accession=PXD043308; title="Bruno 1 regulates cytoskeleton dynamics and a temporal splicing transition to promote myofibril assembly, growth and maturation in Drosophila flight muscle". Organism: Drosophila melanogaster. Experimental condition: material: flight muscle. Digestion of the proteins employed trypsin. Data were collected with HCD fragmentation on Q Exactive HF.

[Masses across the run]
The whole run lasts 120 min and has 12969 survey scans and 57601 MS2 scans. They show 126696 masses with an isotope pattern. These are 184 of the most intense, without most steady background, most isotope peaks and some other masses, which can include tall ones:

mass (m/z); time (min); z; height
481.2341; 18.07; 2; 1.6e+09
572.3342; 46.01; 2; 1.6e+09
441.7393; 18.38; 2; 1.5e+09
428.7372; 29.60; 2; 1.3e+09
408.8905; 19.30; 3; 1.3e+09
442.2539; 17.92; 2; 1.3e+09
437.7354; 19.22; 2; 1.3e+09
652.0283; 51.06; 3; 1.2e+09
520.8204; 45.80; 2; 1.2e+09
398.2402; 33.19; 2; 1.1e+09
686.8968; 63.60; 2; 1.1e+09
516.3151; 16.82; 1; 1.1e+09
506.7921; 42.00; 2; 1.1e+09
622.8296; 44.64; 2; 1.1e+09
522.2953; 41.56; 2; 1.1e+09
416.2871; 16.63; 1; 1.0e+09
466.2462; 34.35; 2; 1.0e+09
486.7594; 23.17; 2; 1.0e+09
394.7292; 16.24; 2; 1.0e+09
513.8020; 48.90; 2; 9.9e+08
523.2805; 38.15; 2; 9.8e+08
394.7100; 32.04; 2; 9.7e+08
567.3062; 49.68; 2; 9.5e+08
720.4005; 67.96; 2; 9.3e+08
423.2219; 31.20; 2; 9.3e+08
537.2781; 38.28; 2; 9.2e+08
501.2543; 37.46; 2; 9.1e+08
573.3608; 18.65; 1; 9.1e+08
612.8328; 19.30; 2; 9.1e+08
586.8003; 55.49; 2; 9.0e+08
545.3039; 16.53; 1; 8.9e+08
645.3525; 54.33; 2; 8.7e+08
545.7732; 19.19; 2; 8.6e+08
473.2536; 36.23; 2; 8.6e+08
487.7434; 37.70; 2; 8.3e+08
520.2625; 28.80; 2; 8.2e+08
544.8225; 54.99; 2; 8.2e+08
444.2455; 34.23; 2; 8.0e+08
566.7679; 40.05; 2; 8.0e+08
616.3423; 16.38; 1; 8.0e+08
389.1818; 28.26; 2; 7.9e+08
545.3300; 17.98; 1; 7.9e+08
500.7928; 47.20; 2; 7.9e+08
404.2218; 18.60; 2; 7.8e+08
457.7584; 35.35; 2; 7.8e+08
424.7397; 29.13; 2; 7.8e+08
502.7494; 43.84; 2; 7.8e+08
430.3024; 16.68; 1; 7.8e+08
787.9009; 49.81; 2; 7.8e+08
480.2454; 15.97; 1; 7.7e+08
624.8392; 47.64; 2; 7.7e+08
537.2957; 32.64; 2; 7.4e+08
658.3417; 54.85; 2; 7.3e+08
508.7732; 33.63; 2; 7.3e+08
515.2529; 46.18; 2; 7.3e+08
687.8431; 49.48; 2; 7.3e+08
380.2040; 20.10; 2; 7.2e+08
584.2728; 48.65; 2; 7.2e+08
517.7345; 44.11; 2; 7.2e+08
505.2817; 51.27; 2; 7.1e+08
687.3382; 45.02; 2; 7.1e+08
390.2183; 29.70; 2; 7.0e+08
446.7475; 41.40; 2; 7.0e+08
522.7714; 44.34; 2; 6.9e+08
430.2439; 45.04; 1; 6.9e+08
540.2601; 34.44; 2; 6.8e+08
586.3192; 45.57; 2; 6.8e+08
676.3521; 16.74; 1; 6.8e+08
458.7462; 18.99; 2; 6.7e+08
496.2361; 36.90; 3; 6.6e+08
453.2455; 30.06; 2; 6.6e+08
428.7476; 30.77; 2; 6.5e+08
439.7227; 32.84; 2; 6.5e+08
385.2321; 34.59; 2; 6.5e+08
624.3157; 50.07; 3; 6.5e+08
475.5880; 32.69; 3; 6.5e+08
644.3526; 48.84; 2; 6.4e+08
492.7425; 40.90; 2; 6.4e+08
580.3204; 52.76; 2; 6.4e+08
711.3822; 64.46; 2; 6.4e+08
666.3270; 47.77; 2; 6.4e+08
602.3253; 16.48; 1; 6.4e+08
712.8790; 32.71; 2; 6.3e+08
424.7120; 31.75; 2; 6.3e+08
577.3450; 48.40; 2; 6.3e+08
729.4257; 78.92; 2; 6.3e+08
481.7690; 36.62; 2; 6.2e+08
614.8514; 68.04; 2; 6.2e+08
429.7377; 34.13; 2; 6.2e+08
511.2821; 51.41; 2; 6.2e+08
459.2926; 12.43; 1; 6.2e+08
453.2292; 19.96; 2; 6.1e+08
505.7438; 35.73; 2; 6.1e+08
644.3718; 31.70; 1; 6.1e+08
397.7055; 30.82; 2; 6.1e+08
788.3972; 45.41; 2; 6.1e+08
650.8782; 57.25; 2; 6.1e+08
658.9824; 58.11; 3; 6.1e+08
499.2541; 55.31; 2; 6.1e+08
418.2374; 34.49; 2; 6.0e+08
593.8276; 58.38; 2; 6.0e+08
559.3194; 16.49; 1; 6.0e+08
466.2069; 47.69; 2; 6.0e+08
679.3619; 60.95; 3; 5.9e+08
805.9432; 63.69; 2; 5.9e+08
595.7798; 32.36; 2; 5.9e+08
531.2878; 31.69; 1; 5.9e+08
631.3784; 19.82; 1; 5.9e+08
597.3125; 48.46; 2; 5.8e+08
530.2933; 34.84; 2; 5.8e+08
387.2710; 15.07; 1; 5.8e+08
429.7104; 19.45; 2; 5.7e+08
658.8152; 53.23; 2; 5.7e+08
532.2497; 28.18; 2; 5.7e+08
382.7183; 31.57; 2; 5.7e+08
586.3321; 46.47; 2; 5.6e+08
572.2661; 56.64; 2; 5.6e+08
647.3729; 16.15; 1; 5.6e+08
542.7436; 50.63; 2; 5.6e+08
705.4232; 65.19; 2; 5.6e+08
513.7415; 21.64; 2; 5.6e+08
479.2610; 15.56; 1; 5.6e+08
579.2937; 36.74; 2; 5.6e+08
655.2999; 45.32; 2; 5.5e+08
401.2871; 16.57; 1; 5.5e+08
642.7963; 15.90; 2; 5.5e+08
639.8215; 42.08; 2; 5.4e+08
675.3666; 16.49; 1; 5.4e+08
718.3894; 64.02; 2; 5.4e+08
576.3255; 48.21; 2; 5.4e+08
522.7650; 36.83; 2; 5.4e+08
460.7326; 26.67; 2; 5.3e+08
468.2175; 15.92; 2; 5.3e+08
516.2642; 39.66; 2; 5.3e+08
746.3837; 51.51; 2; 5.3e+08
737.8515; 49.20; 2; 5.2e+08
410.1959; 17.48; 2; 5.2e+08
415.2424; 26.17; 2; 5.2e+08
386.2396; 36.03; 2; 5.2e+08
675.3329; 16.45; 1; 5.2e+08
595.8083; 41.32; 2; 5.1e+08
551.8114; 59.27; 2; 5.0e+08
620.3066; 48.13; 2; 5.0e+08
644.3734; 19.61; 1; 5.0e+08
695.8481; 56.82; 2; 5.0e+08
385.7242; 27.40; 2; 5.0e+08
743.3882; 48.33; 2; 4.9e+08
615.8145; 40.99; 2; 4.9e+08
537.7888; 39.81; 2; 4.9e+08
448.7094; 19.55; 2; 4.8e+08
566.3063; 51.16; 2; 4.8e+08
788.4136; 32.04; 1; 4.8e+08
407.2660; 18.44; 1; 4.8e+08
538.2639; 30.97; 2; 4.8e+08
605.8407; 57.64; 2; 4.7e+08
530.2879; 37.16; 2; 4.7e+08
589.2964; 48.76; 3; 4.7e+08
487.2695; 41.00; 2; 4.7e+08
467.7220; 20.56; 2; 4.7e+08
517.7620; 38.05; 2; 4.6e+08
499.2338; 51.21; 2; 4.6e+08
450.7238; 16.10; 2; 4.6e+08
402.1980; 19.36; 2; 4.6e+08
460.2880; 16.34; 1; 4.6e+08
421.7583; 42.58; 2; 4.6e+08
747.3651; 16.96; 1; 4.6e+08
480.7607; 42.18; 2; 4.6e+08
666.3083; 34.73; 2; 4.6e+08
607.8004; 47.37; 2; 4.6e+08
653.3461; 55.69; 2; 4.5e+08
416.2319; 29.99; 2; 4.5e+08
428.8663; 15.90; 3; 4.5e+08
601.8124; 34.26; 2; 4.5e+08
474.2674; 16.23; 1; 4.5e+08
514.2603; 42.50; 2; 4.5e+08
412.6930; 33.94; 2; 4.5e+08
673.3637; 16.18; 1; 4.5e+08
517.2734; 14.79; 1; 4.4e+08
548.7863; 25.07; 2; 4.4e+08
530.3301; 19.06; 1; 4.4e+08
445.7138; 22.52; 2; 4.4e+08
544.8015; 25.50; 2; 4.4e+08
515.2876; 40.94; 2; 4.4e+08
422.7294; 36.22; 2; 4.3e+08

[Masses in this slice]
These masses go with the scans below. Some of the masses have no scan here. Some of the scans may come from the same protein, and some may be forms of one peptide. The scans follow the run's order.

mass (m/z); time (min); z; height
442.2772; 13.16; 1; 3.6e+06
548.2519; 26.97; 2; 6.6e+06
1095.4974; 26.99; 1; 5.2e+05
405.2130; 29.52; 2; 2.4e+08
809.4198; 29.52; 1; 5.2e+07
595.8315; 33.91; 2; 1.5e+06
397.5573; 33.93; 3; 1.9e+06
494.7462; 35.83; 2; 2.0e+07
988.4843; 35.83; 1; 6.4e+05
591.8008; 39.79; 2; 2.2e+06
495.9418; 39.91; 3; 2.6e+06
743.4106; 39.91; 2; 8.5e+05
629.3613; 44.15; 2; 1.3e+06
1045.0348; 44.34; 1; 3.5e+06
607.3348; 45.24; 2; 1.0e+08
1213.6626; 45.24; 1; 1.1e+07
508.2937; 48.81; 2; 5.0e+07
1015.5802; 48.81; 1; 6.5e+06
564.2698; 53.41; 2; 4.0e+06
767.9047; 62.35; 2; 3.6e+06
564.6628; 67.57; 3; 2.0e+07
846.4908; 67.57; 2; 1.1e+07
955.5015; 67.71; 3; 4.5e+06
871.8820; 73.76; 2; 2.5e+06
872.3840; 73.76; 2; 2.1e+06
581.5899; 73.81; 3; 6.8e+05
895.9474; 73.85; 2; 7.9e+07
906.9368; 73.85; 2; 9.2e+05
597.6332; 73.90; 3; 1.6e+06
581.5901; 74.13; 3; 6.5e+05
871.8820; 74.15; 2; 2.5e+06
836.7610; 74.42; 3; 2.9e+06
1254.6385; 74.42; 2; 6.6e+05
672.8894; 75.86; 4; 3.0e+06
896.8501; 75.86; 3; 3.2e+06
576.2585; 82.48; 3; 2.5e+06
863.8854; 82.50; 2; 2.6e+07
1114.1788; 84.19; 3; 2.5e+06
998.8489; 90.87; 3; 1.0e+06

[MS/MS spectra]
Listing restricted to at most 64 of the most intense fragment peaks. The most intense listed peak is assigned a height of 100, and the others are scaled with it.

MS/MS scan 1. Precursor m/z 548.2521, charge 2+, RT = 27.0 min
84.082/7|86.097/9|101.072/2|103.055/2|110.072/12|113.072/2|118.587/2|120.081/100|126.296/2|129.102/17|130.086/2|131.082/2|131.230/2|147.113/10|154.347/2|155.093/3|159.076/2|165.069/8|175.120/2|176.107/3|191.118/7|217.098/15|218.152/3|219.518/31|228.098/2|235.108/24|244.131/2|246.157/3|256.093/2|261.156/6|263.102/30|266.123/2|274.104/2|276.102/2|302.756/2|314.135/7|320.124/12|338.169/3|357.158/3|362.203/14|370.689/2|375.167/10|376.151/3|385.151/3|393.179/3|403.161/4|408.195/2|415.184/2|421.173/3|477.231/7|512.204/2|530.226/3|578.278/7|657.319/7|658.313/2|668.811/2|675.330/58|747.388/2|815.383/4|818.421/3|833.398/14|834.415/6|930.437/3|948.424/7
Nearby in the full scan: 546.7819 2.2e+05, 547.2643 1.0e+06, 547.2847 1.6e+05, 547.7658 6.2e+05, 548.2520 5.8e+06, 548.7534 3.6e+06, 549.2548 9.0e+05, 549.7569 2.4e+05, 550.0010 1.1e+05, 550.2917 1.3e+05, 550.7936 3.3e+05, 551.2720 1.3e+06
Candidates: {"FDGTPTDTNK": "very high, 99%"}
Ion assignments: 84.082: Imm-K-NH3, 120.081: Imm-F, 129.102: y1-H2O, 130.086: y1-NH3, 131.082: int(GT-CO), 147.113: y1, 159.076: int(GT), 235.108: a2, 244.131: y2-NH3, 256.093: int(DGT-H2O), 261.156: y2, 263.102: b2, 274.104: int(DGT), 314.135: int(PTD), 320.124: b3, 338.169: y6^2, 362.203: y3, 393.179: a4, 403.161: b4-H2O, 408.195: y8-H2O^2, 415.184: int(TPTD), 421.173: b4, 477.231: y4, 578.278: y5, 657.319: y6-H2O, 675.330: y6, 815.383: y8-H2O, 833.398: y8, 948.424: y9

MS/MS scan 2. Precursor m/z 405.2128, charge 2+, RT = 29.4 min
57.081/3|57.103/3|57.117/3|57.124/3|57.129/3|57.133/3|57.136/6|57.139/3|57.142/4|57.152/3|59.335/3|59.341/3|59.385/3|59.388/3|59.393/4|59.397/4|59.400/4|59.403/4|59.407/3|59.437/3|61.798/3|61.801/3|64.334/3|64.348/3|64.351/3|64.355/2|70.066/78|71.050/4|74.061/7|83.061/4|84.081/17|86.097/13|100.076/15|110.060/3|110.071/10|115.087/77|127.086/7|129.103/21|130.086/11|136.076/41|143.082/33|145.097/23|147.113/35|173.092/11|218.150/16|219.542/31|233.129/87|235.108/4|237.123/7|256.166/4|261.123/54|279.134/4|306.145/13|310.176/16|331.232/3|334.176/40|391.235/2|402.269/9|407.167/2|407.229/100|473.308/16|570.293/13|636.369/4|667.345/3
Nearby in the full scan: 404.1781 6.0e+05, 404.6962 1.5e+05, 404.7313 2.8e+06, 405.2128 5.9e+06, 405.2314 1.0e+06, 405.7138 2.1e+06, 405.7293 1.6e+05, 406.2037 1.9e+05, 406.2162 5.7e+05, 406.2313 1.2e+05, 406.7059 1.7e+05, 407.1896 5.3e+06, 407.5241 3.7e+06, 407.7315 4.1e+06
Candidates: {"AAPYPYK": "very high, 98%"}
Ion assignments: 70.066: Imm-P, 84.081: Imm-K-NH3, 115.087: a2, 129.103: y1-H2O, 130.086: y1-NH3, 136.076: Imm-Y, 143.082: b2, 147.113: y1, 233.129: int(PY-CO), 261.123: int(PY), 310.176: y2, 334.176: y5^2, 407.229: y3, 570.293: y4, 667.345: y5

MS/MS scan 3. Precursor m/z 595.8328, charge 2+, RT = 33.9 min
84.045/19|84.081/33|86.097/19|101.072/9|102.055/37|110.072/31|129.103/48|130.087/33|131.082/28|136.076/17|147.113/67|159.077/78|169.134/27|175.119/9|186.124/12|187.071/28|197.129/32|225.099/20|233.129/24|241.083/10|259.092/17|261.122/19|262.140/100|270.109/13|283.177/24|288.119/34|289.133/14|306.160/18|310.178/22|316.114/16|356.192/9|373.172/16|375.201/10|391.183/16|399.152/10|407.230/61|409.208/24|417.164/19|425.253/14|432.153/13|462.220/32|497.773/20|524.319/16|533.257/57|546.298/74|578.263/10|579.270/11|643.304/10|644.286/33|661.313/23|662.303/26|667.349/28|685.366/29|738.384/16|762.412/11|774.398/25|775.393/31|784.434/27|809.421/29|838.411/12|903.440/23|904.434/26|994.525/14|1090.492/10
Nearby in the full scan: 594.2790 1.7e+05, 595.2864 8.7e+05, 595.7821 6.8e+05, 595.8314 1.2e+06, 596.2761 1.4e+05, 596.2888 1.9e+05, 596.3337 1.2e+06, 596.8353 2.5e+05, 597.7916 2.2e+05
Relative to scan 2, the neutral mass is about 381.24 Da heavier. Recurring here: scan 2's y1, y2, y3 and y5. Shifted by that mass: scan 2's b2 to 524.319 (b5 here).
Candidates: {"VPK[+57.0215]AAPYPYK": "high, 90%"}
Ion assignments: 84.081: Imm-K-NH3, 129.103: y1-H2O, 130.087: y1-NH3, 136.076: Imm-Y, 147.113: y1, 169.134: a2, 197.129: b2, 310.178: y2, 407.230: y3, 425.253: int(PK[+57.0215]AA), 497.773: y8^2, 524.319: b5, 546.298: y9^2, 667.349: y5, 685.366: int(PK[+57.0215]AAPY), 738.384: y6, 784.434: b7, 809.421: y7

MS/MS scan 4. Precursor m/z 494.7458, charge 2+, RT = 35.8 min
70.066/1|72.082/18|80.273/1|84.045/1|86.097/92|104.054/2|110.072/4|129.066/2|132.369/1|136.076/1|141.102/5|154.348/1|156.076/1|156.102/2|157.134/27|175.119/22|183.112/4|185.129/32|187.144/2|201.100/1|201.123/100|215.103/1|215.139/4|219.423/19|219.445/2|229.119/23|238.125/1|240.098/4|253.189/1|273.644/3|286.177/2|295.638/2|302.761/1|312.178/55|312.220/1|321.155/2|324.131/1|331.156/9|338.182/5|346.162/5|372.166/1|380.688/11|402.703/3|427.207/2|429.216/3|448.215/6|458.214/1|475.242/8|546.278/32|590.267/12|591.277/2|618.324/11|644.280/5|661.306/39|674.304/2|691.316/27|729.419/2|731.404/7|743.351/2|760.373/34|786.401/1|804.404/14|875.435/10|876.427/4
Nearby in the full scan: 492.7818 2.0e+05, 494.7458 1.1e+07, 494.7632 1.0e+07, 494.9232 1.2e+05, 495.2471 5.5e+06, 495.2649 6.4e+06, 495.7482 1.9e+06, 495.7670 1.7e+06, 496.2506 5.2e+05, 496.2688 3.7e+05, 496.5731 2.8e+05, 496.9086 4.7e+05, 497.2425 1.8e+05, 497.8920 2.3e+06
Candidates: {"DIVDAHYR": "very high, 99%"}
Ion assignments: 72.082: Imm-V, 86.097: Imm-L/I, 110.072: Imm-H, 136.076: Imm-Y, 175.119: y1, 201.123: a2, 215.103: int(VD), 229.119: b2, 273.644: y4^2, 321.155: y2-NH3, 324.131: int(DAH), 331.156: y5^2, 338.182: y2, 372.166: int(AHY), 380.688: y6^2, 458.214: y3-NH3, 475.242: y3, 546.278: y4, 644.280: y5-NH3, 661.306: y5, 743.351: y6-NH3, 760.373: y6

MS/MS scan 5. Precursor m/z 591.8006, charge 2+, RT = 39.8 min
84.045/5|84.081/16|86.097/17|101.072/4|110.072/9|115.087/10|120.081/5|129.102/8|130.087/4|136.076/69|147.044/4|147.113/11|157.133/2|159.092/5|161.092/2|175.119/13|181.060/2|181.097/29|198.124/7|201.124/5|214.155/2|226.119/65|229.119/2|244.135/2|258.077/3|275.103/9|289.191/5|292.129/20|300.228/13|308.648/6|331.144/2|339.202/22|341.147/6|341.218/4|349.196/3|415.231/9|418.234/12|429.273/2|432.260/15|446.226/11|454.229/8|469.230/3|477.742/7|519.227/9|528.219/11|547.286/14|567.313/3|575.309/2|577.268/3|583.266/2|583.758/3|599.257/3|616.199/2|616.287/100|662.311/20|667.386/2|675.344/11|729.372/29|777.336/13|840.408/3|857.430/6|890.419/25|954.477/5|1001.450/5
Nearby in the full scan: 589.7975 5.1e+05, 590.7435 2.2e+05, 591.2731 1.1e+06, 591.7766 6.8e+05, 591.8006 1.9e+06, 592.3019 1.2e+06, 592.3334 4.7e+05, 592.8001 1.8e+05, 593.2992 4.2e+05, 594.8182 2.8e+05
Candidates: {"LDPQLPPSC[+57.0215]R": "very high, 99%"}
Ion assignments: 84.045: Imm-Q-NH3, 86.097: Imm-L/I, 101.072: Imm-Q, 175.119: y1, 201.124: a2, 229.119: b2, 308.648: y5^2, 339.202: int(PQL), 341.147: int(DPQ), 454.229: b4, 469.230: y8-NH3^2, 477.742: y8^2, 519.227: y4, 567.313: b5, 599.257: y5-NH3, 616.287: y5, 729.372: y6, 840.408: y7-NH3, 857.430: y7, 954.477: y8
Likely interfering peptide: YQLDDDASVR [z=2] - 292.129: b2, 432.260: y4, 547.286: y5, 662.311: y6, 777.336: y7, 890.419: y8

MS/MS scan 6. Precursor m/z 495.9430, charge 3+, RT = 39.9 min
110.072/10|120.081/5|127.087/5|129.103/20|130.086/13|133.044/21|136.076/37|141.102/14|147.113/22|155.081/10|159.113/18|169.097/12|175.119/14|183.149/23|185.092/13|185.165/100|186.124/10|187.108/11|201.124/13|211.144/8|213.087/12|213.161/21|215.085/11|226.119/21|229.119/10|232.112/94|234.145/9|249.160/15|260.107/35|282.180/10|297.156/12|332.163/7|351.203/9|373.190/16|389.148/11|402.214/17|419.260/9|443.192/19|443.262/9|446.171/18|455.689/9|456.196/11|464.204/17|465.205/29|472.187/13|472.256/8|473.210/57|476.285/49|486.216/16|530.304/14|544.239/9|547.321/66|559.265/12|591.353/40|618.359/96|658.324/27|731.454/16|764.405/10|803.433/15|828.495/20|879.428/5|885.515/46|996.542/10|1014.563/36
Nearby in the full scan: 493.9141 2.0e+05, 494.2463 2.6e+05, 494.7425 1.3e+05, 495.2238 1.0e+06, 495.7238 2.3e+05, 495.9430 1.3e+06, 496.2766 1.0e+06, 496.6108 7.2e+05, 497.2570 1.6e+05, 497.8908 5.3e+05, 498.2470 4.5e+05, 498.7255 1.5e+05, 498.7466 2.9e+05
Candidates: {"VIC[+57.0215]VEGPIAAGK[+57.0215]SK": "high, 90%"}
Ion assignments: 127.087: int(GP-CO), 129.103: y1-H2O, 130.086: y1-NH3, 133.044: Imm-C(cam), 147.113: y1, 155.081: int(GP), 183.149: int(PI-CO), 185.165: a2, 201.124: int(VE-CO), 211.144: int(PI), 213.161: b2, 229.119: int(VE), 232.112: int(C[+57.0215]V-CO), 234.145: y2, 260.107: int(C[+57.0215]V), 282.180: int(PIA), 373.190: b3, 389.148: int(C[+57.0215]VE), 419.260: y3, 443.262: y9^2, 446.171: int(C[+57.0215]VEG), 472.256: b4, 476.285: y4, 547.321: y5, 618.359: y6, 658.324: b6, 731.454: y7, 828.495: y8, 885.515: y9, 996.542: y10-H2O, 1014.563: y10

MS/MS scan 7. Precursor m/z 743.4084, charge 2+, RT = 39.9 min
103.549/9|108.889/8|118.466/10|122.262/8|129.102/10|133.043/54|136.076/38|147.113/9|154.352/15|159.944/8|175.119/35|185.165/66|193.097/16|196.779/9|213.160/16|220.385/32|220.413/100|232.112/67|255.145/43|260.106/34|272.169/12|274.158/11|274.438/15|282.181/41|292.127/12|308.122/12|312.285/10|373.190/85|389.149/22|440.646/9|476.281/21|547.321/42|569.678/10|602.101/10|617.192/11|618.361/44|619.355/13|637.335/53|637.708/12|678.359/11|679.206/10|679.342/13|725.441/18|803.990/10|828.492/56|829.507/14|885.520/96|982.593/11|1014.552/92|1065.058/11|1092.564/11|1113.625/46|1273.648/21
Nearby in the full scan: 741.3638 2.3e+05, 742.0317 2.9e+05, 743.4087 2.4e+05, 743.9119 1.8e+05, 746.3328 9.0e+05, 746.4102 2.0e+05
The same neutral mass as scan 6, in a different charge state and at about the same time. Recurring here: scan 6's b3, y1, y4, y5, y6, y8, y9 and y10.
Candidates: {"VIC[+57.0215]VEGPIAAGK[+57.0215]SK": "moderate, 70%", "another sequence or form": "very low, 30%"}
Ion assignments: 129.102: y1-H2O, 133.043: Imm-C(cam), 147.113: y1, 185.165: a2, 213.160: b2, 232.112: int(C[+57.0215]V-CO), 260.106: int(C[+57.0215]V), 282.181: int(PIA), 373.190: b3, 389.149: int(C[+57.0215]VE), 476.281: y4, 547.321: y5, 618.361: y6, 637.335: y12^2, 828.492: y8, 885.520: y9, 1014.552: y10, 1113.625: y11, 1273.648: y12

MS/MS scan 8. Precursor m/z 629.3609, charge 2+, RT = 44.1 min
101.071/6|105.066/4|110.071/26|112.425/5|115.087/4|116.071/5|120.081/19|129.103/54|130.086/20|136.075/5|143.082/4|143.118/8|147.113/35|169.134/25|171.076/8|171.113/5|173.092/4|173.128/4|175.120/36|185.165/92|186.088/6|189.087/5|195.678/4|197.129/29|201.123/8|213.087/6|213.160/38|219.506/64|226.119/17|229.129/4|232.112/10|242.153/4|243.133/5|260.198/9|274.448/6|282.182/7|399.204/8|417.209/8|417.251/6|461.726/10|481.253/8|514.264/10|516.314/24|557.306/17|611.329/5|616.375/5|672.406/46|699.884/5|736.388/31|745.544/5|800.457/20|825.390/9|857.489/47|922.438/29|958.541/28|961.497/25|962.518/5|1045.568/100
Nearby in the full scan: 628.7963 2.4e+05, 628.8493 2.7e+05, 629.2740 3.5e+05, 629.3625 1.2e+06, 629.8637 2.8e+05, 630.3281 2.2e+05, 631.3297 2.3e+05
Candidates: {"VLSTGQGVVLER": "very high, 99%"}
Ion assignments: 101.071: Imm-Q, 171.076: int(ST-H2O), 173.128: int(LS-CO), 175.120: y1, 185.165: a2, 186.088: int(GQ), 189.087: int(ST), 201.123: int(LS), 213.160: b2, 243.133: int(LE), 282.182: b3-H2O, 417.251: y3, 516.314: y4, 672.406: y6, 800.457: y7, 857.489: y8, 958.541: y9, 1045.568: y10

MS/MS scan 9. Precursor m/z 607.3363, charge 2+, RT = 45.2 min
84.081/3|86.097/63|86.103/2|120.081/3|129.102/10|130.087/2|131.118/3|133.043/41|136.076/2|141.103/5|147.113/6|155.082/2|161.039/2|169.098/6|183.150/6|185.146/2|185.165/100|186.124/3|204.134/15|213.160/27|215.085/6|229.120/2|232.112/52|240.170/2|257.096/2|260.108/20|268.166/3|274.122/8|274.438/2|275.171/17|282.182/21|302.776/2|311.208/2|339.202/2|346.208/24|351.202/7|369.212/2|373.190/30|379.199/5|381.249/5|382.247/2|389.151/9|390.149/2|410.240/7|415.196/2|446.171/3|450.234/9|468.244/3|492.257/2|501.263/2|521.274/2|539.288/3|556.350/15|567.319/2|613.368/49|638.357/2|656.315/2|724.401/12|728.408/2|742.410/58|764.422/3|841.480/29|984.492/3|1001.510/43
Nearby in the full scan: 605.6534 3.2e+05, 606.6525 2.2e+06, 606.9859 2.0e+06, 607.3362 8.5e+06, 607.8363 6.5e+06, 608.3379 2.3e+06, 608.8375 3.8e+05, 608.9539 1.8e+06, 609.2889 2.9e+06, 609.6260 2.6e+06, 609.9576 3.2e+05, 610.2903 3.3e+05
Against scan 6, the neutral mass is about 272.15 Da lighter. Recurring here: scan 6's b2, b3 and y1. Moved by the same mass: scan 6's y4 to 204.134 (y2 here), y5 to 275.171 (y3 here), y6 to 346.208 (y4 here), y8 to 556.350 (y6 here), y9 to 613.368 (y7 here).
Candidates: {"VIC[+57.0215]VEGPIAAGK": "very high, 99%"}
Ion assignments: 84.081: Imm-K-NH3, 86.097: Imm-L/I, 129.102: y1-H2O, 130.087: y1-NH3, 133.043: Imm-C(cam), 147.113: y1, 155.082: int(GP), 185.165: a2, 186.124: y2-H2O, 204.134: y2, 213.160: b2, 229.120: int(VE), 232.112: int(C[+57.0215]V-CO), 260.108: int(C[+57.0215]V), 268.166: int(GPI), 274.122: int(IC[+57.0215]), 275.171: y3, 282.182: int(PIA), 339.202: int(GPIA), 346.208: y4, 373.190: b3, 389.151: int(C[+57.0215]VE), 410.240: int(PIAAG), 446.171: int(C[+57.0215]VEG), 492.257: y10-H2O^2, 501.263: y10^2, 556.350: y6, 613.368: y7, 724.401: y8-H2O, 742.410: y8, 841.480: y9, 984.492: y10-NH3, 1001.510: y10

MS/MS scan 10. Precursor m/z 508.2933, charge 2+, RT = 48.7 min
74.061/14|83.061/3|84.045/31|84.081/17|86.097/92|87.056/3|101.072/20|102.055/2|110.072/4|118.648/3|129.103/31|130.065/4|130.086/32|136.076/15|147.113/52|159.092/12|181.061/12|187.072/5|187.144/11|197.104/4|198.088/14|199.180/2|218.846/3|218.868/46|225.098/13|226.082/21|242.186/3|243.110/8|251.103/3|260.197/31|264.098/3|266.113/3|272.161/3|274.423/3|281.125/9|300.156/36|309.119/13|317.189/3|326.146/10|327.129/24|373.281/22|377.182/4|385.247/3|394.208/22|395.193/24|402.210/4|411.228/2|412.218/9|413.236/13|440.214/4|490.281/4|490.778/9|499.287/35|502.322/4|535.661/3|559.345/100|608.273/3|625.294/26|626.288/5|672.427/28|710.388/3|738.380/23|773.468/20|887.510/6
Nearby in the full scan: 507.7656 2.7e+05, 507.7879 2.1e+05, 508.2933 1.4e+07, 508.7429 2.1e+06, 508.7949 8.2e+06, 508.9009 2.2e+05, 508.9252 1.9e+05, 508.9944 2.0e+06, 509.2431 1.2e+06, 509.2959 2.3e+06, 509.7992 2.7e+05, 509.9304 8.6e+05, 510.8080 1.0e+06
Candidates: {"QNTIGELLK": "very high, 99%"}
Ion assignments: 74.061: Imm-T, 84.045: Imm-E-H2O, 84.081: Imm-K-NH3, 86.097: Imm-L/I, 87.056: Imm-N, 101.072: a1, 102.055: Imm-E, 129.103: y1-H2O, 130.086: y1-NH3, 147.113: y1, 187.072: int(GE), 225.098: b2-H2O, 226.082: b2-NH3, 242.186: y2-H2O, 243.110: b2, 260.197: y2, 272.161: int(TIG), 300.156: int(IGE), 326.146: b3-H2O, 327.129: b3-NH3, 373.281: y3, 413.236: int(IGEL), 440.214: b4-NH3, 499.287: precursor-H2O^2, 502.322: y4, 559.345: y5, 625.294: b6-H2O, 626.288: b6-NH3, 672.427: y6, 738.380: b7-H2O, 773.468: y7, 887.510: y8

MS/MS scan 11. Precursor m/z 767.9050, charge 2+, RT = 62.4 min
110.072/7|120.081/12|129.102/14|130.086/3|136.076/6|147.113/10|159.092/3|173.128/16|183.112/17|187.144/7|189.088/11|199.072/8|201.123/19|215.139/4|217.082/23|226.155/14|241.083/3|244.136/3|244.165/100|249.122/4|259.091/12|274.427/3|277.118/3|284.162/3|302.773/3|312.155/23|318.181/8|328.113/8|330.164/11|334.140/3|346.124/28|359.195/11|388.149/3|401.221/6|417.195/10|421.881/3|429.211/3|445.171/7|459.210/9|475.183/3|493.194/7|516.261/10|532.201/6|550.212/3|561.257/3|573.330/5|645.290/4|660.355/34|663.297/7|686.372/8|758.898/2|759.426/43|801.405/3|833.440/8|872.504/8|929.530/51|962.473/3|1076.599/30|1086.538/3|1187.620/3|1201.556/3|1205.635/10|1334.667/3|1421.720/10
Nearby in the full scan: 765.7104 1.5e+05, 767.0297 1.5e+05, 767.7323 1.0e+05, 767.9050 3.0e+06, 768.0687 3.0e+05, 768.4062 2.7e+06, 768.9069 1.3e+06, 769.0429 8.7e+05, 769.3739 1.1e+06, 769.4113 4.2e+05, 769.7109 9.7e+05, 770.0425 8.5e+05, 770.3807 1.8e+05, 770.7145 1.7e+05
Candidates: {"ISEEFGIVSTLDPK": "very high, 99%"}
Ion assignments: 120.081: Imm-F, 129.102: y1-H2O, 130.086: y1-NH3, 147.113: y1, 173.128: a2, 183.112: b2-H2O, 187.144: int(TL-CO), 189.088: int(ST), 199.072: int(SE-H2O), 201.123: b2, 215.139: int(TL), 217.082: int(SE), 226.155: y2-H2O, 241.083: int(EE-H2O), 244.165: y2, 249.122: int(EF-CO), 259.091: int(EE), 277.118: int(EF), 312.155: b3-H2O, 318.181: int(FGI), 328.113: int(SEE-H2O), 330.164: b3, 334.140: int(EFG), 346.124: int(SEE), 359.195: y3, 417.195: int(STLD), 459.210: b4, 493.194: int(SEEF), 573.330: y5, 645.290: b6-H2O, 660.355: y6, 663.297: b6, 758.898: precursor-H2O^2, 759.426: y7, 872.504: y8, 929.530: y9, 962.473: b9, 1076.599: y10, 1187.620: y11-H2O, 1205.635: y11, 1334.667: y12, 1421.720: y13

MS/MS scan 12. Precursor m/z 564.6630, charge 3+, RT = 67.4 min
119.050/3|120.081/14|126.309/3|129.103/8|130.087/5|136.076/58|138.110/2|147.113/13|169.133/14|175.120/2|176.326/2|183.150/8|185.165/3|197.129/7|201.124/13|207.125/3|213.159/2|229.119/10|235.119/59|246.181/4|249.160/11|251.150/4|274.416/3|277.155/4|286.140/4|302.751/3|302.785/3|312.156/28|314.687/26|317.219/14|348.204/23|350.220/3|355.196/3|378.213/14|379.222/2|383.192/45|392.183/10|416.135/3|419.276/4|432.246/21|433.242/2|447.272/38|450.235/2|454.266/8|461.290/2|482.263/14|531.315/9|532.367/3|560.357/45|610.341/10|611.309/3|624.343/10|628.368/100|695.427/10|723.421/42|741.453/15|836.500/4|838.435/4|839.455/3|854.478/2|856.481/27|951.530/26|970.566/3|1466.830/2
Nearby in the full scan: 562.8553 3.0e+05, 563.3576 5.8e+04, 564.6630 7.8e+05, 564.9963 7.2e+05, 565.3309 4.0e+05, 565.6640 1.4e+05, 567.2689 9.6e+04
Candidates: {"PHLVIYLDLPVDAVK": "very high, 99%"}
Ion assignments: 129.103: y1-H2O, 130.087: y1-NH3, 136.076: Imm-Y, 147.113: y1, 169.133: int(PV-CO), 185.165: int(LV-CO), 197.129: int(PV), 201.124: int(LD-CO), 207.125: a2, 213.159: int(LV), 229.119: int(LD), 235.119: b2, 246.181: y2, 249.160: int(IY-CO), 251.150: int(HL), 277.155: int(IY), 286.140: int(VDA), 312.156: int(PVD), 314.687: y6^2, 317.219: y3, 348.204: b3, 350.220: int(HLV), 383.192: int(PVDA), 392.183: int(YLD), 419.276: a4, 432.246: y4, 447.272: b4, 482.263: int(PVDAV), 531.315: y5, 560.357: b5, 628.368: y6, 695.427: a6, 723.421: b6, 741.453: y7, 836.500: b7, 839.455: y8-NH3, 856.481: y8, 951.530: b8

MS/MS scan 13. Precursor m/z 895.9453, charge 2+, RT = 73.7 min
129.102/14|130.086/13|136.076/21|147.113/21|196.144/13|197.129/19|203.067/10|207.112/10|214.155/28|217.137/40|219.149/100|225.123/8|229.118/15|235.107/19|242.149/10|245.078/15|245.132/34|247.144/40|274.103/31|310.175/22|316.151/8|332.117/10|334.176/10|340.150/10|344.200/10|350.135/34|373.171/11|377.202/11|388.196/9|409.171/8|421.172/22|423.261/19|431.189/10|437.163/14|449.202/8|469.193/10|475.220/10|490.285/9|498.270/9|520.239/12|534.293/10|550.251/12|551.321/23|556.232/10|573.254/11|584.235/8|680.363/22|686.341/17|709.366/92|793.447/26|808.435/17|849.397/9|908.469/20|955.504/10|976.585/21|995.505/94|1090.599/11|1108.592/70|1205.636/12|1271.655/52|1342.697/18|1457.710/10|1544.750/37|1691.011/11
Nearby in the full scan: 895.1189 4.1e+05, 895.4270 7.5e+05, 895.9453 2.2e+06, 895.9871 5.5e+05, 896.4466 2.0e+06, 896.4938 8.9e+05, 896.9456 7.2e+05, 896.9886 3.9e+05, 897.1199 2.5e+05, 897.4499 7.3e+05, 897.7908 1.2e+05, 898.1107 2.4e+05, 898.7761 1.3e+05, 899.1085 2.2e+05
Candidates: {"VFSDAYLSDLEQLYK": "very high, 99%"}
Ion assignments: 129.102: y1-H2O, 130.086: y1-NH3, 136.076: Imm-Y, 147.113: y1, 203.067: int(SD), 207.112: int(FS-CO), 214.155: int(QL-CO), 219.149: a2, 229.118: int(DL), 235.107: int(FS), 242.149: int(QL), 247.144: b2, 274.103: int(SDA), 310.175: y2, 316.151: int(LSD), 334.176: b3, 350.135: int(FSD), 421.172: int(FSDA), 423.261: y3, 431.189: b4-H2O, 449.202: b4, 520.239: b5, 534.293: y4-NH3, 551.321: y4, 680.363: y5, 793.447: y6, 908.469: y7, 995.505: y8, 1108.592: y9, 1271.655: y10, 1342.697: y11, 1457.710: y12, 1544.750: y13

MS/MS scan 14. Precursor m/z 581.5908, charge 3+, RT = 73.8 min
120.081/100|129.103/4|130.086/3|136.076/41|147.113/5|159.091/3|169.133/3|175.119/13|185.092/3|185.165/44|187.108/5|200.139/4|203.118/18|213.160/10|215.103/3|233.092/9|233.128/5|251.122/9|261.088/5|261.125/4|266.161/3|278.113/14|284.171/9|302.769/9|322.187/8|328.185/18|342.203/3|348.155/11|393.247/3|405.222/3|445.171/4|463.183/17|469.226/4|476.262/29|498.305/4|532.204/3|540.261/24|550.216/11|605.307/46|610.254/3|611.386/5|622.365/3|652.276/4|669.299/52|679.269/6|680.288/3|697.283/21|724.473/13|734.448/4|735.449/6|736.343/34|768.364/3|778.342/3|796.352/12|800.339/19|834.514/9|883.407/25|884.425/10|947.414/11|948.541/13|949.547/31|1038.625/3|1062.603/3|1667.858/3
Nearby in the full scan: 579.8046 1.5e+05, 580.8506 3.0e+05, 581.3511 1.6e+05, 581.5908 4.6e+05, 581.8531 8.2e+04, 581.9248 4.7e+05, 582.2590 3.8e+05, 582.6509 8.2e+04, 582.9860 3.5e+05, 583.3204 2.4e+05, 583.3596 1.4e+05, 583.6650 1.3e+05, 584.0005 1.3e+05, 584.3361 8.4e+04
Candidates: {"SPYSDFVFMEAM[+15.9949]FR": "very high, 98%"}
Ion assignments: 120.081: Imm-F, 136.076: Imm-Y, 175.119: y1, 185.092: b2, 233.128: int(PY-CO), 261.088: int(ME), 261.125: int(PY), 322.187: y2, 348.155: b3, 405.222: y3-CH4SO, 463.183: int(PYSD), 469.226: y3, 476.262: y4-CH4SO, 532.204: b5-H2O, 540.261: y4, 550.216: b5, 605.307: y5-CH4SO, 610.254: int(PYSDF), 652.276: y5-NH3, 669.299: y5, 679.269: b6-H2O, 697.283: b6, 736.343: y6-CH4SO, 778.342: b7-H2O, 796.352: b7, 800.339: y6, 947.414: y7
Likely interfering peptide: VIDVLLDFVK [z=2] - 147.113: y1, 213.160: b2, 328.185: b3, 393.247: y3, 734.448: y6, 948.541: y8

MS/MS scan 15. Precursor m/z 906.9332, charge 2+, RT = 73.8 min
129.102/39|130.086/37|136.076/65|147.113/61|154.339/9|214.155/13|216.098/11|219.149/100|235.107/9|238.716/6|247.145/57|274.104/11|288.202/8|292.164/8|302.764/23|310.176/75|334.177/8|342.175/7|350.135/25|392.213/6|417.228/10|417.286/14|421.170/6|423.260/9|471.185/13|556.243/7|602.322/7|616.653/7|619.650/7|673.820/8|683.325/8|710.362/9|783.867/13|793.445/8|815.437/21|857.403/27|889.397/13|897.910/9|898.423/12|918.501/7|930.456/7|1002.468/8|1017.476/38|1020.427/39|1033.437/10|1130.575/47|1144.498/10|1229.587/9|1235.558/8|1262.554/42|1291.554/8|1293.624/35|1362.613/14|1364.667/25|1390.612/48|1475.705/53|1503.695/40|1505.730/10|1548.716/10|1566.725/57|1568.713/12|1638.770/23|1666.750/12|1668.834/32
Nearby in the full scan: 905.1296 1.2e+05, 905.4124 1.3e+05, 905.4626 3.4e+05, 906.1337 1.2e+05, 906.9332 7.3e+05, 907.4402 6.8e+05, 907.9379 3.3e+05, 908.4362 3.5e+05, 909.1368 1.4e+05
Compared with scan 13, this peptide measures about 21.98 Da heavier. The peaks in common include scan 13's b2, b3, y1, y2, y3 and y6. Moved by the same mass: that scan's y7 to 930.456, y8 to 1017.476, y9 to 1130.575, y10 to 1293.624, y11 to 1364.667.
Candidates: {"VFSDAYLSDLEQLYK with a sodium ion in place of a proton (+21.982 Da) (unlocalised)": "high, 90%"}
Ion assignments: 129.102: y1-H2O, 130.086: y1-NH3, 136.076: Imm-Y, 147.113: y1, 219.149: a2, 235.107: int(FS), 247.145: b2, 274.104: int(SDA), 292.164: y2-H2O, 310.176: y2, 334.177: b3, 350.135: int(FSD), 421.170: int(FSDA), 423.260: y3, 783.867: y13^2, 793.445: y6, 857.403: y14^2, 898.423: precursor-NH3^2, 930.456: y7, 1017.476: y8, 1020.427: b9, 1130.575: y9, 1262.554: b11, 1293.624: y10, 1362.613: a12, 1364.667: y11, 1390.612: b12, 1475.705: a13, 1503.695: b13, 1548.716: y13-H2O, 1566.725: y13, 1638.770: a14, 1666.750: b14

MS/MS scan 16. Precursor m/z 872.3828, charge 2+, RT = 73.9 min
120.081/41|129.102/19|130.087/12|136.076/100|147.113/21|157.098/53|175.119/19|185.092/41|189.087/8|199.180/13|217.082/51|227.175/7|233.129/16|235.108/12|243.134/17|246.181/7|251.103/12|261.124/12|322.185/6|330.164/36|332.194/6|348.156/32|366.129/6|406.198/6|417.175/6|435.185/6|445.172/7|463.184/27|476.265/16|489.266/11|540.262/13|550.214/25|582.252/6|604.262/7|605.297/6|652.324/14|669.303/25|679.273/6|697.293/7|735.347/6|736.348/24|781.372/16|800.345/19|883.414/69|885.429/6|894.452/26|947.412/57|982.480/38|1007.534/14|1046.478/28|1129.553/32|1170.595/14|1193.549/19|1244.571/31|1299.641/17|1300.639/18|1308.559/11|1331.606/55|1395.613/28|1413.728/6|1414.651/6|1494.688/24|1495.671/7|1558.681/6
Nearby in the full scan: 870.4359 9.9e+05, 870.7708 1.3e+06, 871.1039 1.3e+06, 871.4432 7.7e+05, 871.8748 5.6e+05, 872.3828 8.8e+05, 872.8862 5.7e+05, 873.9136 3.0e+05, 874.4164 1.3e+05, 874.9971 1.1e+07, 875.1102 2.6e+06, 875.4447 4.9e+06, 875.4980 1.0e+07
Candidates: {"SPYSDFVFMEAM[+15.9949]FR picked at isotope +1": "very high, 99%"}
Ion assignments: 120.081: Imm-F, 136.076: Imm-Y, 157.098: a2, 175.119: y1, 185.092: b2, 233.129: int(PY-CO), 251.103: int(YS), 261.124: int(PY), 322.185: y2, 348.156: b3, 366.129: int(YSD), 417.175: b4-H2O, 435.185: b4, 463.184: int(PYSD), 476.265: y4-CH4SO, 540.262: y4, 550.214: b5, 669.303: y5, 679.273: b6-H2O, 697.293: b6, 736.348: y6-CH4SO, 800.345: y6, 883.414: y7-CH4SO, 947.412: y7, 982.480: y8-CH4SO, 1046.478: y8, 1129.553: y9-CH4SO, 1193.549: y9, 1244.571: y10-CH4SO, 1308.559: y10, 1331.606: y11-CH4SO, 1395.613: y11, 1558.681: y12

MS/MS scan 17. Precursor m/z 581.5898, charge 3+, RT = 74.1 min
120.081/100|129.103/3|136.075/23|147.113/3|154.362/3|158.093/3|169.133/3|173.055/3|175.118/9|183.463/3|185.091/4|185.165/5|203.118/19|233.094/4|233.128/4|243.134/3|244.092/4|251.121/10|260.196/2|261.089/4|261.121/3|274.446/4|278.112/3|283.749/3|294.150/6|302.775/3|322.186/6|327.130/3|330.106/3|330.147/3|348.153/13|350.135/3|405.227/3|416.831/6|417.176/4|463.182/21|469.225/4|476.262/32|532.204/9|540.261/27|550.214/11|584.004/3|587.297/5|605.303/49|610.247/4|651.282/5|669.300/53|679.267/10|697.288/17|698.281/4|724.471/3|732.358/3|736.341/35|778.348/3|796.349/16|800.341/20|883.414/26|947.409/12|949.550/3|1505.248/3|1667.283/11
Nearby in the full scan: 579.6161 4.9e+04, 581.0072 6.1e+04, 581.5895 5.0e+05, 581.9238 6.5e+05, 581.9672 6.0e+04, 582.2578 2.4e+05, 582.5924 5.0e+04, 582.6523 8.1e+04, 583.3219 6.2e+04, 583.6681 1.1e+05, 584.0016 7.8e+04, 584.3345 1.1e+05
The same precursor as scan 14 and at about the same time. The peaks in common include scan 14's b7, y1, y2, y3, y4, y5, y6 and y7.
Candidates: {"SPYSDFVFMEAM[+15.9949]FR": "very high, 99%"}
Ion assignments: 120.081: Imm-F, 136.075: Imm-Y, 158.093: y1-NH3, 175.118: y1, 185.091: b2, 233.094: int(ME-CO), 233.128: int(PY-CO), 261.089: int(ME), 261.121: int(PY), 322.186: y2, 330.147: b3-H2O, 348.153: b3, 350.135: int(SDF), 417.176: b4-H2O, 463.182: int(PYSD), 469.225: y3, 476.262: y4-CH4SO, 532.204: b5-H2O, 540.261: y4, 550.214: b5, 605.303: y5-CH4SO, 610.247: int(PYSDF), 669.300: y5, 679.267: b6-H2O, 697.288: b6, 736.341: y6-CH4SO, 796.349: b7, 800.341: y6, 883.414: y7-CH4SO, 947.409: y7

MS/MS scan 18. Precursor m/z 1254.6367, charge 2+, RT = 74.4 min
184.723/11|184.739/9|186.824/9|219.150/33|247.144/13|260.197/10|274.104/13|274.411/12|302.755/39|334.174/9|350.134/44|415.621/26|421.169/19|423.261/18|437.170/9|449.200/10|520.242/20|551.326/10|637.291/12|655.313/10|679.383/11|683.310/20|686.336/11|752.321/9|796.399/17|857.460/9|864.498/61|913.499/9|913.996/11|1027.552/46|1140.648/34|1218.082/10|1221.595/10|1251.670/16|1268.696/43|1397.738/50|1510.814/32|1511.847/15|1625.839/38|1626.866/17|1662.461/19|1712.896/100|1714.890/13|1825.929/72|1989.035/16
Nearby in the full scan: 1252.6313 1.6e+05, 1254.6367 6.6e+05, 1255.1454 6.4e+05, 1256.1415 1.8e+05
Compared with scan 13, this peptide measures about 717.38 Da heavier. The peaks in common include scan 13's b2, b3, b4 and b5. Shifted by that mass: that scan's y1 to 864.498 (y6 here), y2 to 1027.552 (y7 here), y3 to 1140.648 (y8 here), y4 to 1268.696 (y9 here), y5 to 1397.738 (y10 here).
Candidates: {"VFSDAYLSDLEQLYK[+57.0215]QQYLK": "high, 90%"}
Ion assignments: 219.150: a2, 247.144: b2, 260.197: y2, 274.104: int(SDA), 334.174: b3, 350.134: int(FSD), 421.169: int(FSDA), 423.261: y3, 437.170: int(SDAY), 449.200: b4, 520.242: b5, 551.326: y4, 655.313: a6, 679.383: y5, 683.310: b6, 796.399: b7, 864.498: y6, 913.499: y14^2, 913.996: y14^2 iso1, 1027.552: y7, 1140.648: y8, 1251.670: y9-NH3, 1268.696: y9, 1397.738: y10, 1510.814: y11, 1625.839: y12, 1712.896: y13, 1989.035: y15

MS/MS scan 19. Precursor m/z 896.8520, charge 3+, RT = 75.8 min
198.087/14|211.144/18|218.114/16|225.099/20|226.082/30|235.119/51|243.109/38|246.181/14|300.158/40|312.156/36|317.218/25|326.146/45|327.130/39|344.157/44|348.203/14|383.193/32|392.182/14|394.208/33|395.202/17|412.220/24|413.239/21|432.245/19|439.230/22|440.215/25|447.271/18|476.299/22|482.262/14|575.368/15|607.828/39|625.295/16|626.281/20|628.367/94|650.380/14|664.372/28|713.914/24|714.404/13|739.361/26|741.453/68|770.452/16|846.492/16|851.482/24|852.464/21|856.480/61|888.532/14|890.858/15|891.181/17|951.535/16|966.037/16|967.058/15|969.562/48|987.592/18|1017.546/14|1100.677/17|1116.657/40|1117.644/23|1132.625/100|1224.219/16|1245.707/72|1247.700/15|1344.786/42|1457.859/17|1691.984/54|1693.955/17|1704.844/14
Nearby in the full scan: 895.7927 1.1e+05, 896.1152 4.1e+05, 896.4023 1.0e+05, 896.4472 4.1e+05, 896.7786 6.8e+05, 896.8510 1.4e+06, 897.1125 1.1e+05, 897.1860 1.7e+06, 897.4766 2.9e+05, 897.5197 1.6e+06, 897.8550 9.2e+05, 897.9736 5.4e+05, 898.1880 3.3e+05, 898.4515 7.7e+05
Against scan 12, the neutral mass is about 996.57 Da heavier. The peaks in common include scan 12's y2, y3, y4, y6, y7 and y8.
Candidates: {"QNTIGELLKPHLVIYLDLPVDAVK": "very high, 99%"}
Ion assignments: 211.144: int(LP), 225.099: b2-H2O, 226.082: b2-NH3, 235.119: int(PH), 243.109: b2, 246.181: y2, 300.158: int(IGE), 312.156: int(PVD), 317.218: y3, 326.146: b3-H2O, 327.130: b3-NH3, 344.157: b3, 348.203: int(PHL), 383.193: int(PVDA), 392.182: int(YLD), 413.239: int(IGEL), 432.245: y4, 439.230: b4-H2O, 440.215: b4-NH3, 447.271: int(PHLV), 476.299: int(LKPH), 482.262: int(PVDAV), 607.828: b11-NH3^2, 625.295: b6-H2O, 626.281: b6-NH3, 628.367: y6, 664.372: b12-NH3^2, 713.914: b13-NH3^2, 739.361: b7-NH3, 741.453: y7, 770.452: b14-NH3^2, 846.492: y15^2, 851.482: b15-H2O^2, 856.480: y8, 891.181: precursor-NH3^3, 966.037: b17-NH3^2, 969.562: y9, 1116.657: y20^2, 1132.625: y10, 1245.707: y11, 1457.859: y13, 1691.984: y15

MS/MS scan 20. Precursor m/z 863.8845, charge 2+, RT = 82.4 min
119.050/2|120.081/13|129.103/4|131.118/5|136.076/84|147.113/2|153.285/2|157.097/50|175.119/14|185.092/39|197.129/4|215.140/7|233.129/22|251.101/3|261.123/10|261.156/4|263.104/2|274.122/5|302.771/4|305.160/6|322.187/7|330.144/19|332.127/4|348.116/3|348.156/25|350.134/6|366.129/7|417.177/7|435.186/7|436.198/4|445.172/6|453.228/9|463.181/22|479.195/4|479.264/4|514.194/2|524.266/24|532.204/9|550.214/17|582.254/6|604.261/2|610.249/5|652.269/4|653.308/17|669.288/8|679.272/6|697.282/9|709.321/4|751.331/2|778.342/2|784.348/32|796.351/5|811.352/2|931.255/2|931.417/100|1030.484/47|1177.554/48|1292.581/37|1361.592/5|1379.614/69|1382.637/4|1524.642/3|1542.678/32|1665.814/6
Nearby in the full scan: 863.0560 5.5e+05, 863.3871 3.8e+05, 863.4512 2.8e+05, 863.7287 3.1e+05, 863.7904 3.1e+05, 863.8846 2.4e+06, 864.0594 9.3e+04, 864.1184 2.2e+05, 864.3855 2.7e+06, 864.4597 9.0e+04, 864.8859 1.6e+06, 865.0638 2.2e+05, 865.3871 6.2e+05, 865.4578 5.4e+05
Relative to scan 17, the neutral mass is about 15.99 Da lighter. The peaks in common include scan 17's b2, b3, b5, b6, b7, y1 and y2. Moved by the same mass: scan 17's y3 to 453.228, y4 to 524.266, y5 to 653.308, y6 to 784.348, y7 to 931.417.
Candidates: {"SPYSDFVFMEAMFR": "very high, 99%"}
Ion assignments: 120.081: Imm-F, 136.076: Imm-Y, 157.097: a2, 175.119: y1, 185.092: b2, 233.129: int(PY-CO), 251.101: int(YS), 261.123: int(PY), 263.104: int(DF), 305.160: y2-NH3, 322.187: y2, 330.144: b3-H2O, 332.127: int(MEA), 348.116: int(YSD-H2O), 348.156: b3, 350.134: int(SDF), 366.129: int(YSD), 417.177: b4-H2O, 435.186: b4, 436.198: y3-NH3, 453.228: y3, 463.181: int(PYSD), 479.195: int(FMEA), 524.266: y4, 532.204: b5-H2O, 550.214: b5, 610.249: int(PYSDF), 653.308: y5, 669.288: a6, 679.272: b6-H2O, 697.282: b6, 709.321: int(PYSDFV), 778.342: b7-H2O, 784.348: y6, 796.351: b7, 931.417: y7, 1030.484: y8, 1177.554: y9, 1292.581: y10, 1361.592: y11-H2O, 1379.614: y11, 1542.678: y12

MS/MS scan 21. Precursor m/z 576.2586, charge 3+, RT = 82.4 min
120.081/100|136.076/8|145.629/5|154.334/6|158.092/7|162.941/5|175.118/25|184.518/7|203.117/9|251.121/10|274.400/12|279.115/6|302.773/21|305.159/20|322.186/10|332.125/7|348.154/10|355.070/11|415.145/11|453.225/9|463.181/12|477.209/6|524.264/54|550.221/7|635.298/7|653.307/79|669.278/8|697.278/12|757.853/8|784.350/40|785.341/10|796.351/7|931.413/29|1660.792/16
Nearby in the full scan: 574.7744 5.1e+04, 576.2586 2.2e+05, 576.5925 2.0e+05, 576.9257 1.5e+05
The same neutral mass as scan 20, at another charge and at about the same time. Shared peaks include scan 20's b7, y1, y2, y3, y4, y5, y6 and y7.
Candidates: {"SPYSDFVFMEAMFR": "very high, 99%"}
Ion assignments: 120.081: Imm-F, 136.076: Imm-Y, 158.092: y1-NH3, 175.118: y1, 251.121: int(FM-CO), 279.115: int(FM), 305.159: y2-NH3, 322.186: y2, 332.125: int(MEA), 348.154: b3, 453.225: y3, 463.181: int(PYSD), 524.264: y4, 635.298: y5-H2O, 653.307: y5, 697.278: b6, 784.350: y6, 796.351: b7, 931.413: y7

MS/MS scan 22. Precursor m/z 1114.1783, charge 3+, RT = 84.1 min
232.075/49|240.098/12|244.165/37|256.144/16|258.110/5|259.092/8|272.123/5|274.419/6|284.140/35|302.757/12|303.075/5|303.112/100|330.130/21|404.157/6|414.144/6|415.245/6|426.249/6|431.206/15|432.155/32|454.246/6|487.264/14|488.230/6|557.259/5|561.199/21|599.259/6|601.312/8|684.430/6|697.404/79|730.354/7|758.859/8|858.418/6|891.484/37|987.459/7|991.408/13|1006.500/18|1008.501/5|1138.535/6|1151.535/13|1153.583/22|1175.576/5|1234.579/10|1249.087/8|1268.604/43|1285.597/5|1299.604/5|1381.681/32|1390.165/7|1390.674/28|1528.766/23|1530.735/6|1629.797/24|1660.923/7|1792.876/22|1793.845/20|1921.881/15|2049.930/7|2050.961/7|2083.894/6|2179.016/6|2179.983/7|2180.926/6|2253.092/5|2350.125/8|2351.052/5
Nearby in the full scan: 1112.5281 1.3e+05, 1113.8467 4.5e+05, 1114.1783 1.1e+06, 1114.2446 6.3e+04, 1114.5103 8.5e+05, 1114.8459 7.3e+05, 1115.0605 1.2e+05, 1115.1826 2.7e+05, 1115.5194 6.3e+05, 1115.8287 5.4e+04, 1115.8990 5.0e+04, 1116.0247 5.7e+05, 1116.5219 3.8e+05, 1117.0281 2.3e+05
Candidates: {"C[+57.0215]AAEEPWFGIEQEYTFLDFDGHPLGWPK picked at isotope +1": "low, 60%", "C[+57.0215]AAEEPWFGIEQ[+0.9840]EYTFLDFDGHPLGWPK": "very low, 25%"}
Deamidation and a 13C precursor both add about 1 Da.
Ion assignments, assuming the first: 232.075: b2, 240.098: int(EQ-H2O), 244.165: y2, 256.144: int(PW-CO), 258.110: int(EQ), 259.092: int(EE), 272.123: int(AAE), 284.140: int(PW), 303.112: b3, 330.130: int(AEE), 404.157: a4, 414.144: b4-H2O, 431.206: int(PWF), 432.155: b4, 454.246: int(PLGW), 487.264: y4, 488.230: int(PWFG), 561.199: b5, 601.312: int(PWFGI), 697.404: y6, 730.354: int(PWFGIE), 891.484: y8, 991.408: b8, 1006.500: y9, 1153.583: y10, 1268.604: y11, 1381.681: y12, 1390.165: y23^2, 1390.674: y23^2 iso1, 1528.766: y13, 1629.797: y14, 1792.876: y15, 1921.881: y16, 2179.016: y18

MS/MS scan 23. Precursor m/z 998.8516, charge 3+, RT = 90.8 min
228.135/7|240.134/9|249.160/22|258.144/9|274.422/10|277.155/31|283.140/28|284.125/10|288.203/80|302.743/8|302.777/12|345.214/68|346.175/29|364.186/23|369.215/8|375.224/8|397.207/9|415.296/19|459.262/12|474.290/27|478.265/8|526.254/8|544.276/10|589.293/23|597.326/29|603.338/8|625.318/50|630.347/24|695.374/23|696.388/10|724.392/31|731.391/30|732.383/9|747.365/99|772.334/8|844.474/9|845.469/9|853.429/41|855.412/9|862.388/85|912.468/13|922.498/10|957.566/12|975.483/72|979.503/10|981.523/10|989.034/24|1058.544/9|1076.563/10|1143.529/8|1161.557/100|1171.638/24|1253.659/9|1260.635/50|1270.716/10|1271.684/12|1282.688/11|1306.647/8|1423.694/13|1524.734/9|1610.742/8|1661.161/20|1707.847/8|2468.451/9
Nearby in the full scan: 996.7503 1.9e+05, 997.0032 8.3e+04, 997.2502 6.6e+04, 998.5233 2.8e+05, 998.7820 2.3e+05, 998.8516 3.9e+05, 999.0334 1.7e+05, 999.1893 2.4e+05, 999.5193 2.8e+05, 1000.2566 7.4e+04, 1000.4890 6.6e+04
Candidates: {"YLSLPLQENIVQATYVWIDGTGEDLR picked at isotope +1": "very high, 98%"}
Ion assignments: 228.135: int(NI), 249.160: a2, 277.155: b2, 288.203: y2, 346.175: b3-H2O, 364.186: b3, 459.262: b4-H2O, 589.293: y5, 695.374: int(PLQENI), 747.365: y7, 853.429: y15-H2O^2, 862.388: y8, 975.483: y9, 1058.544: b9, 1143.529: y10-H2O, 1161.557: y10, 1171.638: b10, 1253.659: b11-NH3, 1260.635: y11, 1270.716: b11, 1423.694: y12, 1524.734: y13

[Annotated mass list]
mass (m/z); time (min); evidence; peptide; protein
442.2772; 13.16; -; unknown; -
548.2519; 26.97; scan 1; FDGTPTDTNK; Gs2
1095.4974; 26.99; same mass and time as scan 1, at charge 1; FDGTPTDTNK; Gs2
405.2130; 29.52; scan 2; AAPYPYK; ND-42
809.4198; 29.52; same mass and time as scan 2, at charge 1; AAPYPYK; ND-42
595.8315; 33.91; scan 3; VPK[+57.0215]AAPYPYK; ND-42
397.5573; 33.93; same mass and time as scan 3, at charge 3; VPK[+57.0215]AAPYPYK; ND-42
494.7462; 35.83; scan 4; DIVDAHYR; Gs2
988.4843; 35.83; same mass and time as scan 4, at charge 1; DIVDAHYR; Gs2
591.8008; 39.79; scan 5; LDPQLPPSC[+57.0215]R; ND-42
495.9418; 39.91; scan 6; VIC[+57.0215]VEGPIAAGK[+57.0215]SK; ND-42
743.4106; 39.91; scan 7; VIC[+57.0215]VEGPIAAGK[+57.0215]SK (uncertain); ND-42, if the peptide is right
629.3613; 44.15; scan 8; VLSTGQGVVLER; ND-42
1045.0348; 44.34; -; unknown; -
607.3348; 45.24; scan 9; VIC[+57.0215]VEGPIAAGK; ND-42
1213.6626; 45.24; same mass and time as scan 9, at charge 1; VIC[+57.0215]VEGPIAAGK; ND-42
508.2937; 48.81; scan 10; QNTIGELLK; ND-42
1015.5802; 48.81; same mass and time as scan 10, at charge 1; QNTIGELLK; ND-42
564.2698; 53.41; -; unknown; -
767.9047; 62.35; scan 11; ISEEFGIVSTLDPK; Gs2
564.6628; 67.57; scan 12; PHLVIYLDLPVDAVK; ND-42
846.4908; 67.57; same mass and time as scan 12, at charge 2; PHLVIYLDLPVDAVK; ND-42
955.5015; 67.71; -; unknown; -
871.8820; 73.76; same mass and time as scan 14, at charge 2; SPYSDFVFMEAM[+15.9949]FR; ND-42
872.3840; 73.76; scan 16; SPYSDFVFMEAM[+15.9949]FR picked at isotope +1; ND-42
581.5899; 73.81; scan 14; SPYSDFVFMEAM[+15.9949]FR; ND-42
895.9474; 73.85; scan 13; VFSDAYLSDLEQLYK; ND-42
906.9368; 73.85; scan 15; VFSDAYLSDLEQLYK plus a sodium ion in place of a proton (+21.982 Da), site not determined; ND-42
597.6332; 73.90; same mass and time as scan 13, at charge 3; VFSDAYLSDLEQLYK; ND-42
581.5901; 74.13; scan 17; SPYSDFVFMEAM[+15.9949]FR; ND-42
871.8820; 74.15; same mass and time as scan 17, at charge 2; SPYSDFVFMEAM[+15.9949]FR; ND-42
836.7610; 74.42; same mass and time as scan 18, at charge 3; VFSDAYLSDLEQLYK[+57.0215]QQYLK; ND-42
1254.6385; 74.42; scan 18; VFSDAYLSDLEQLYK[+57.0215]QQYLK; ND-42
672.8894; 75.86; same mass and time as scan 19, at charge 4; QNTIGELLKPHLVIYLDLPVDAVK; ND-42
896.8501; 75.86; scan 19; QNTIGELLKPHLVIYLDLPVDAVK; ND-42
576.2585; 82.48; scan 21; SPYSDFVFMEAMFR; ND-42
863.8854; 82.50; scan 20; SPYSDFVFMEAMFR; ND-42
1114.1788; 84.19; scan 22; C[+57.0215]AAEEPWFGIEQEYTFLDFDGHPLGWPK picked at isotope +1 (uncertain); Gs2
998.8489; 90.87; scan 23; YLSLPLQENIVQATYVWIDGTGEDLR picked at isotope +1; Gs2

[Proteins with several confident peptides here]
- Scans 1, 4, 11, 22 and 23: 5 peptides of Glutamine synthetase 2 cytoplasmic (Gs2, P20478). These scans cover residues 22-47, 110-119, 130-157, 180-187 and 234-247 of its 369 residues.
- Scans 2, 3, 5, 6, 8, 9, 10, 12, 13, 14, 15, 16, 17, 18, 19, 20 and 21: 12 peptides of NADH dehydrogenase [ubiquinone] 1 alpha subcomplex subunit 10, mitochondrial (ND-42, P91929). These scans cover residues 51-60, 84-97, 131-140, 178-203, 220-243 and 259-278 of its 407 residues. Scan 7 may belong here too.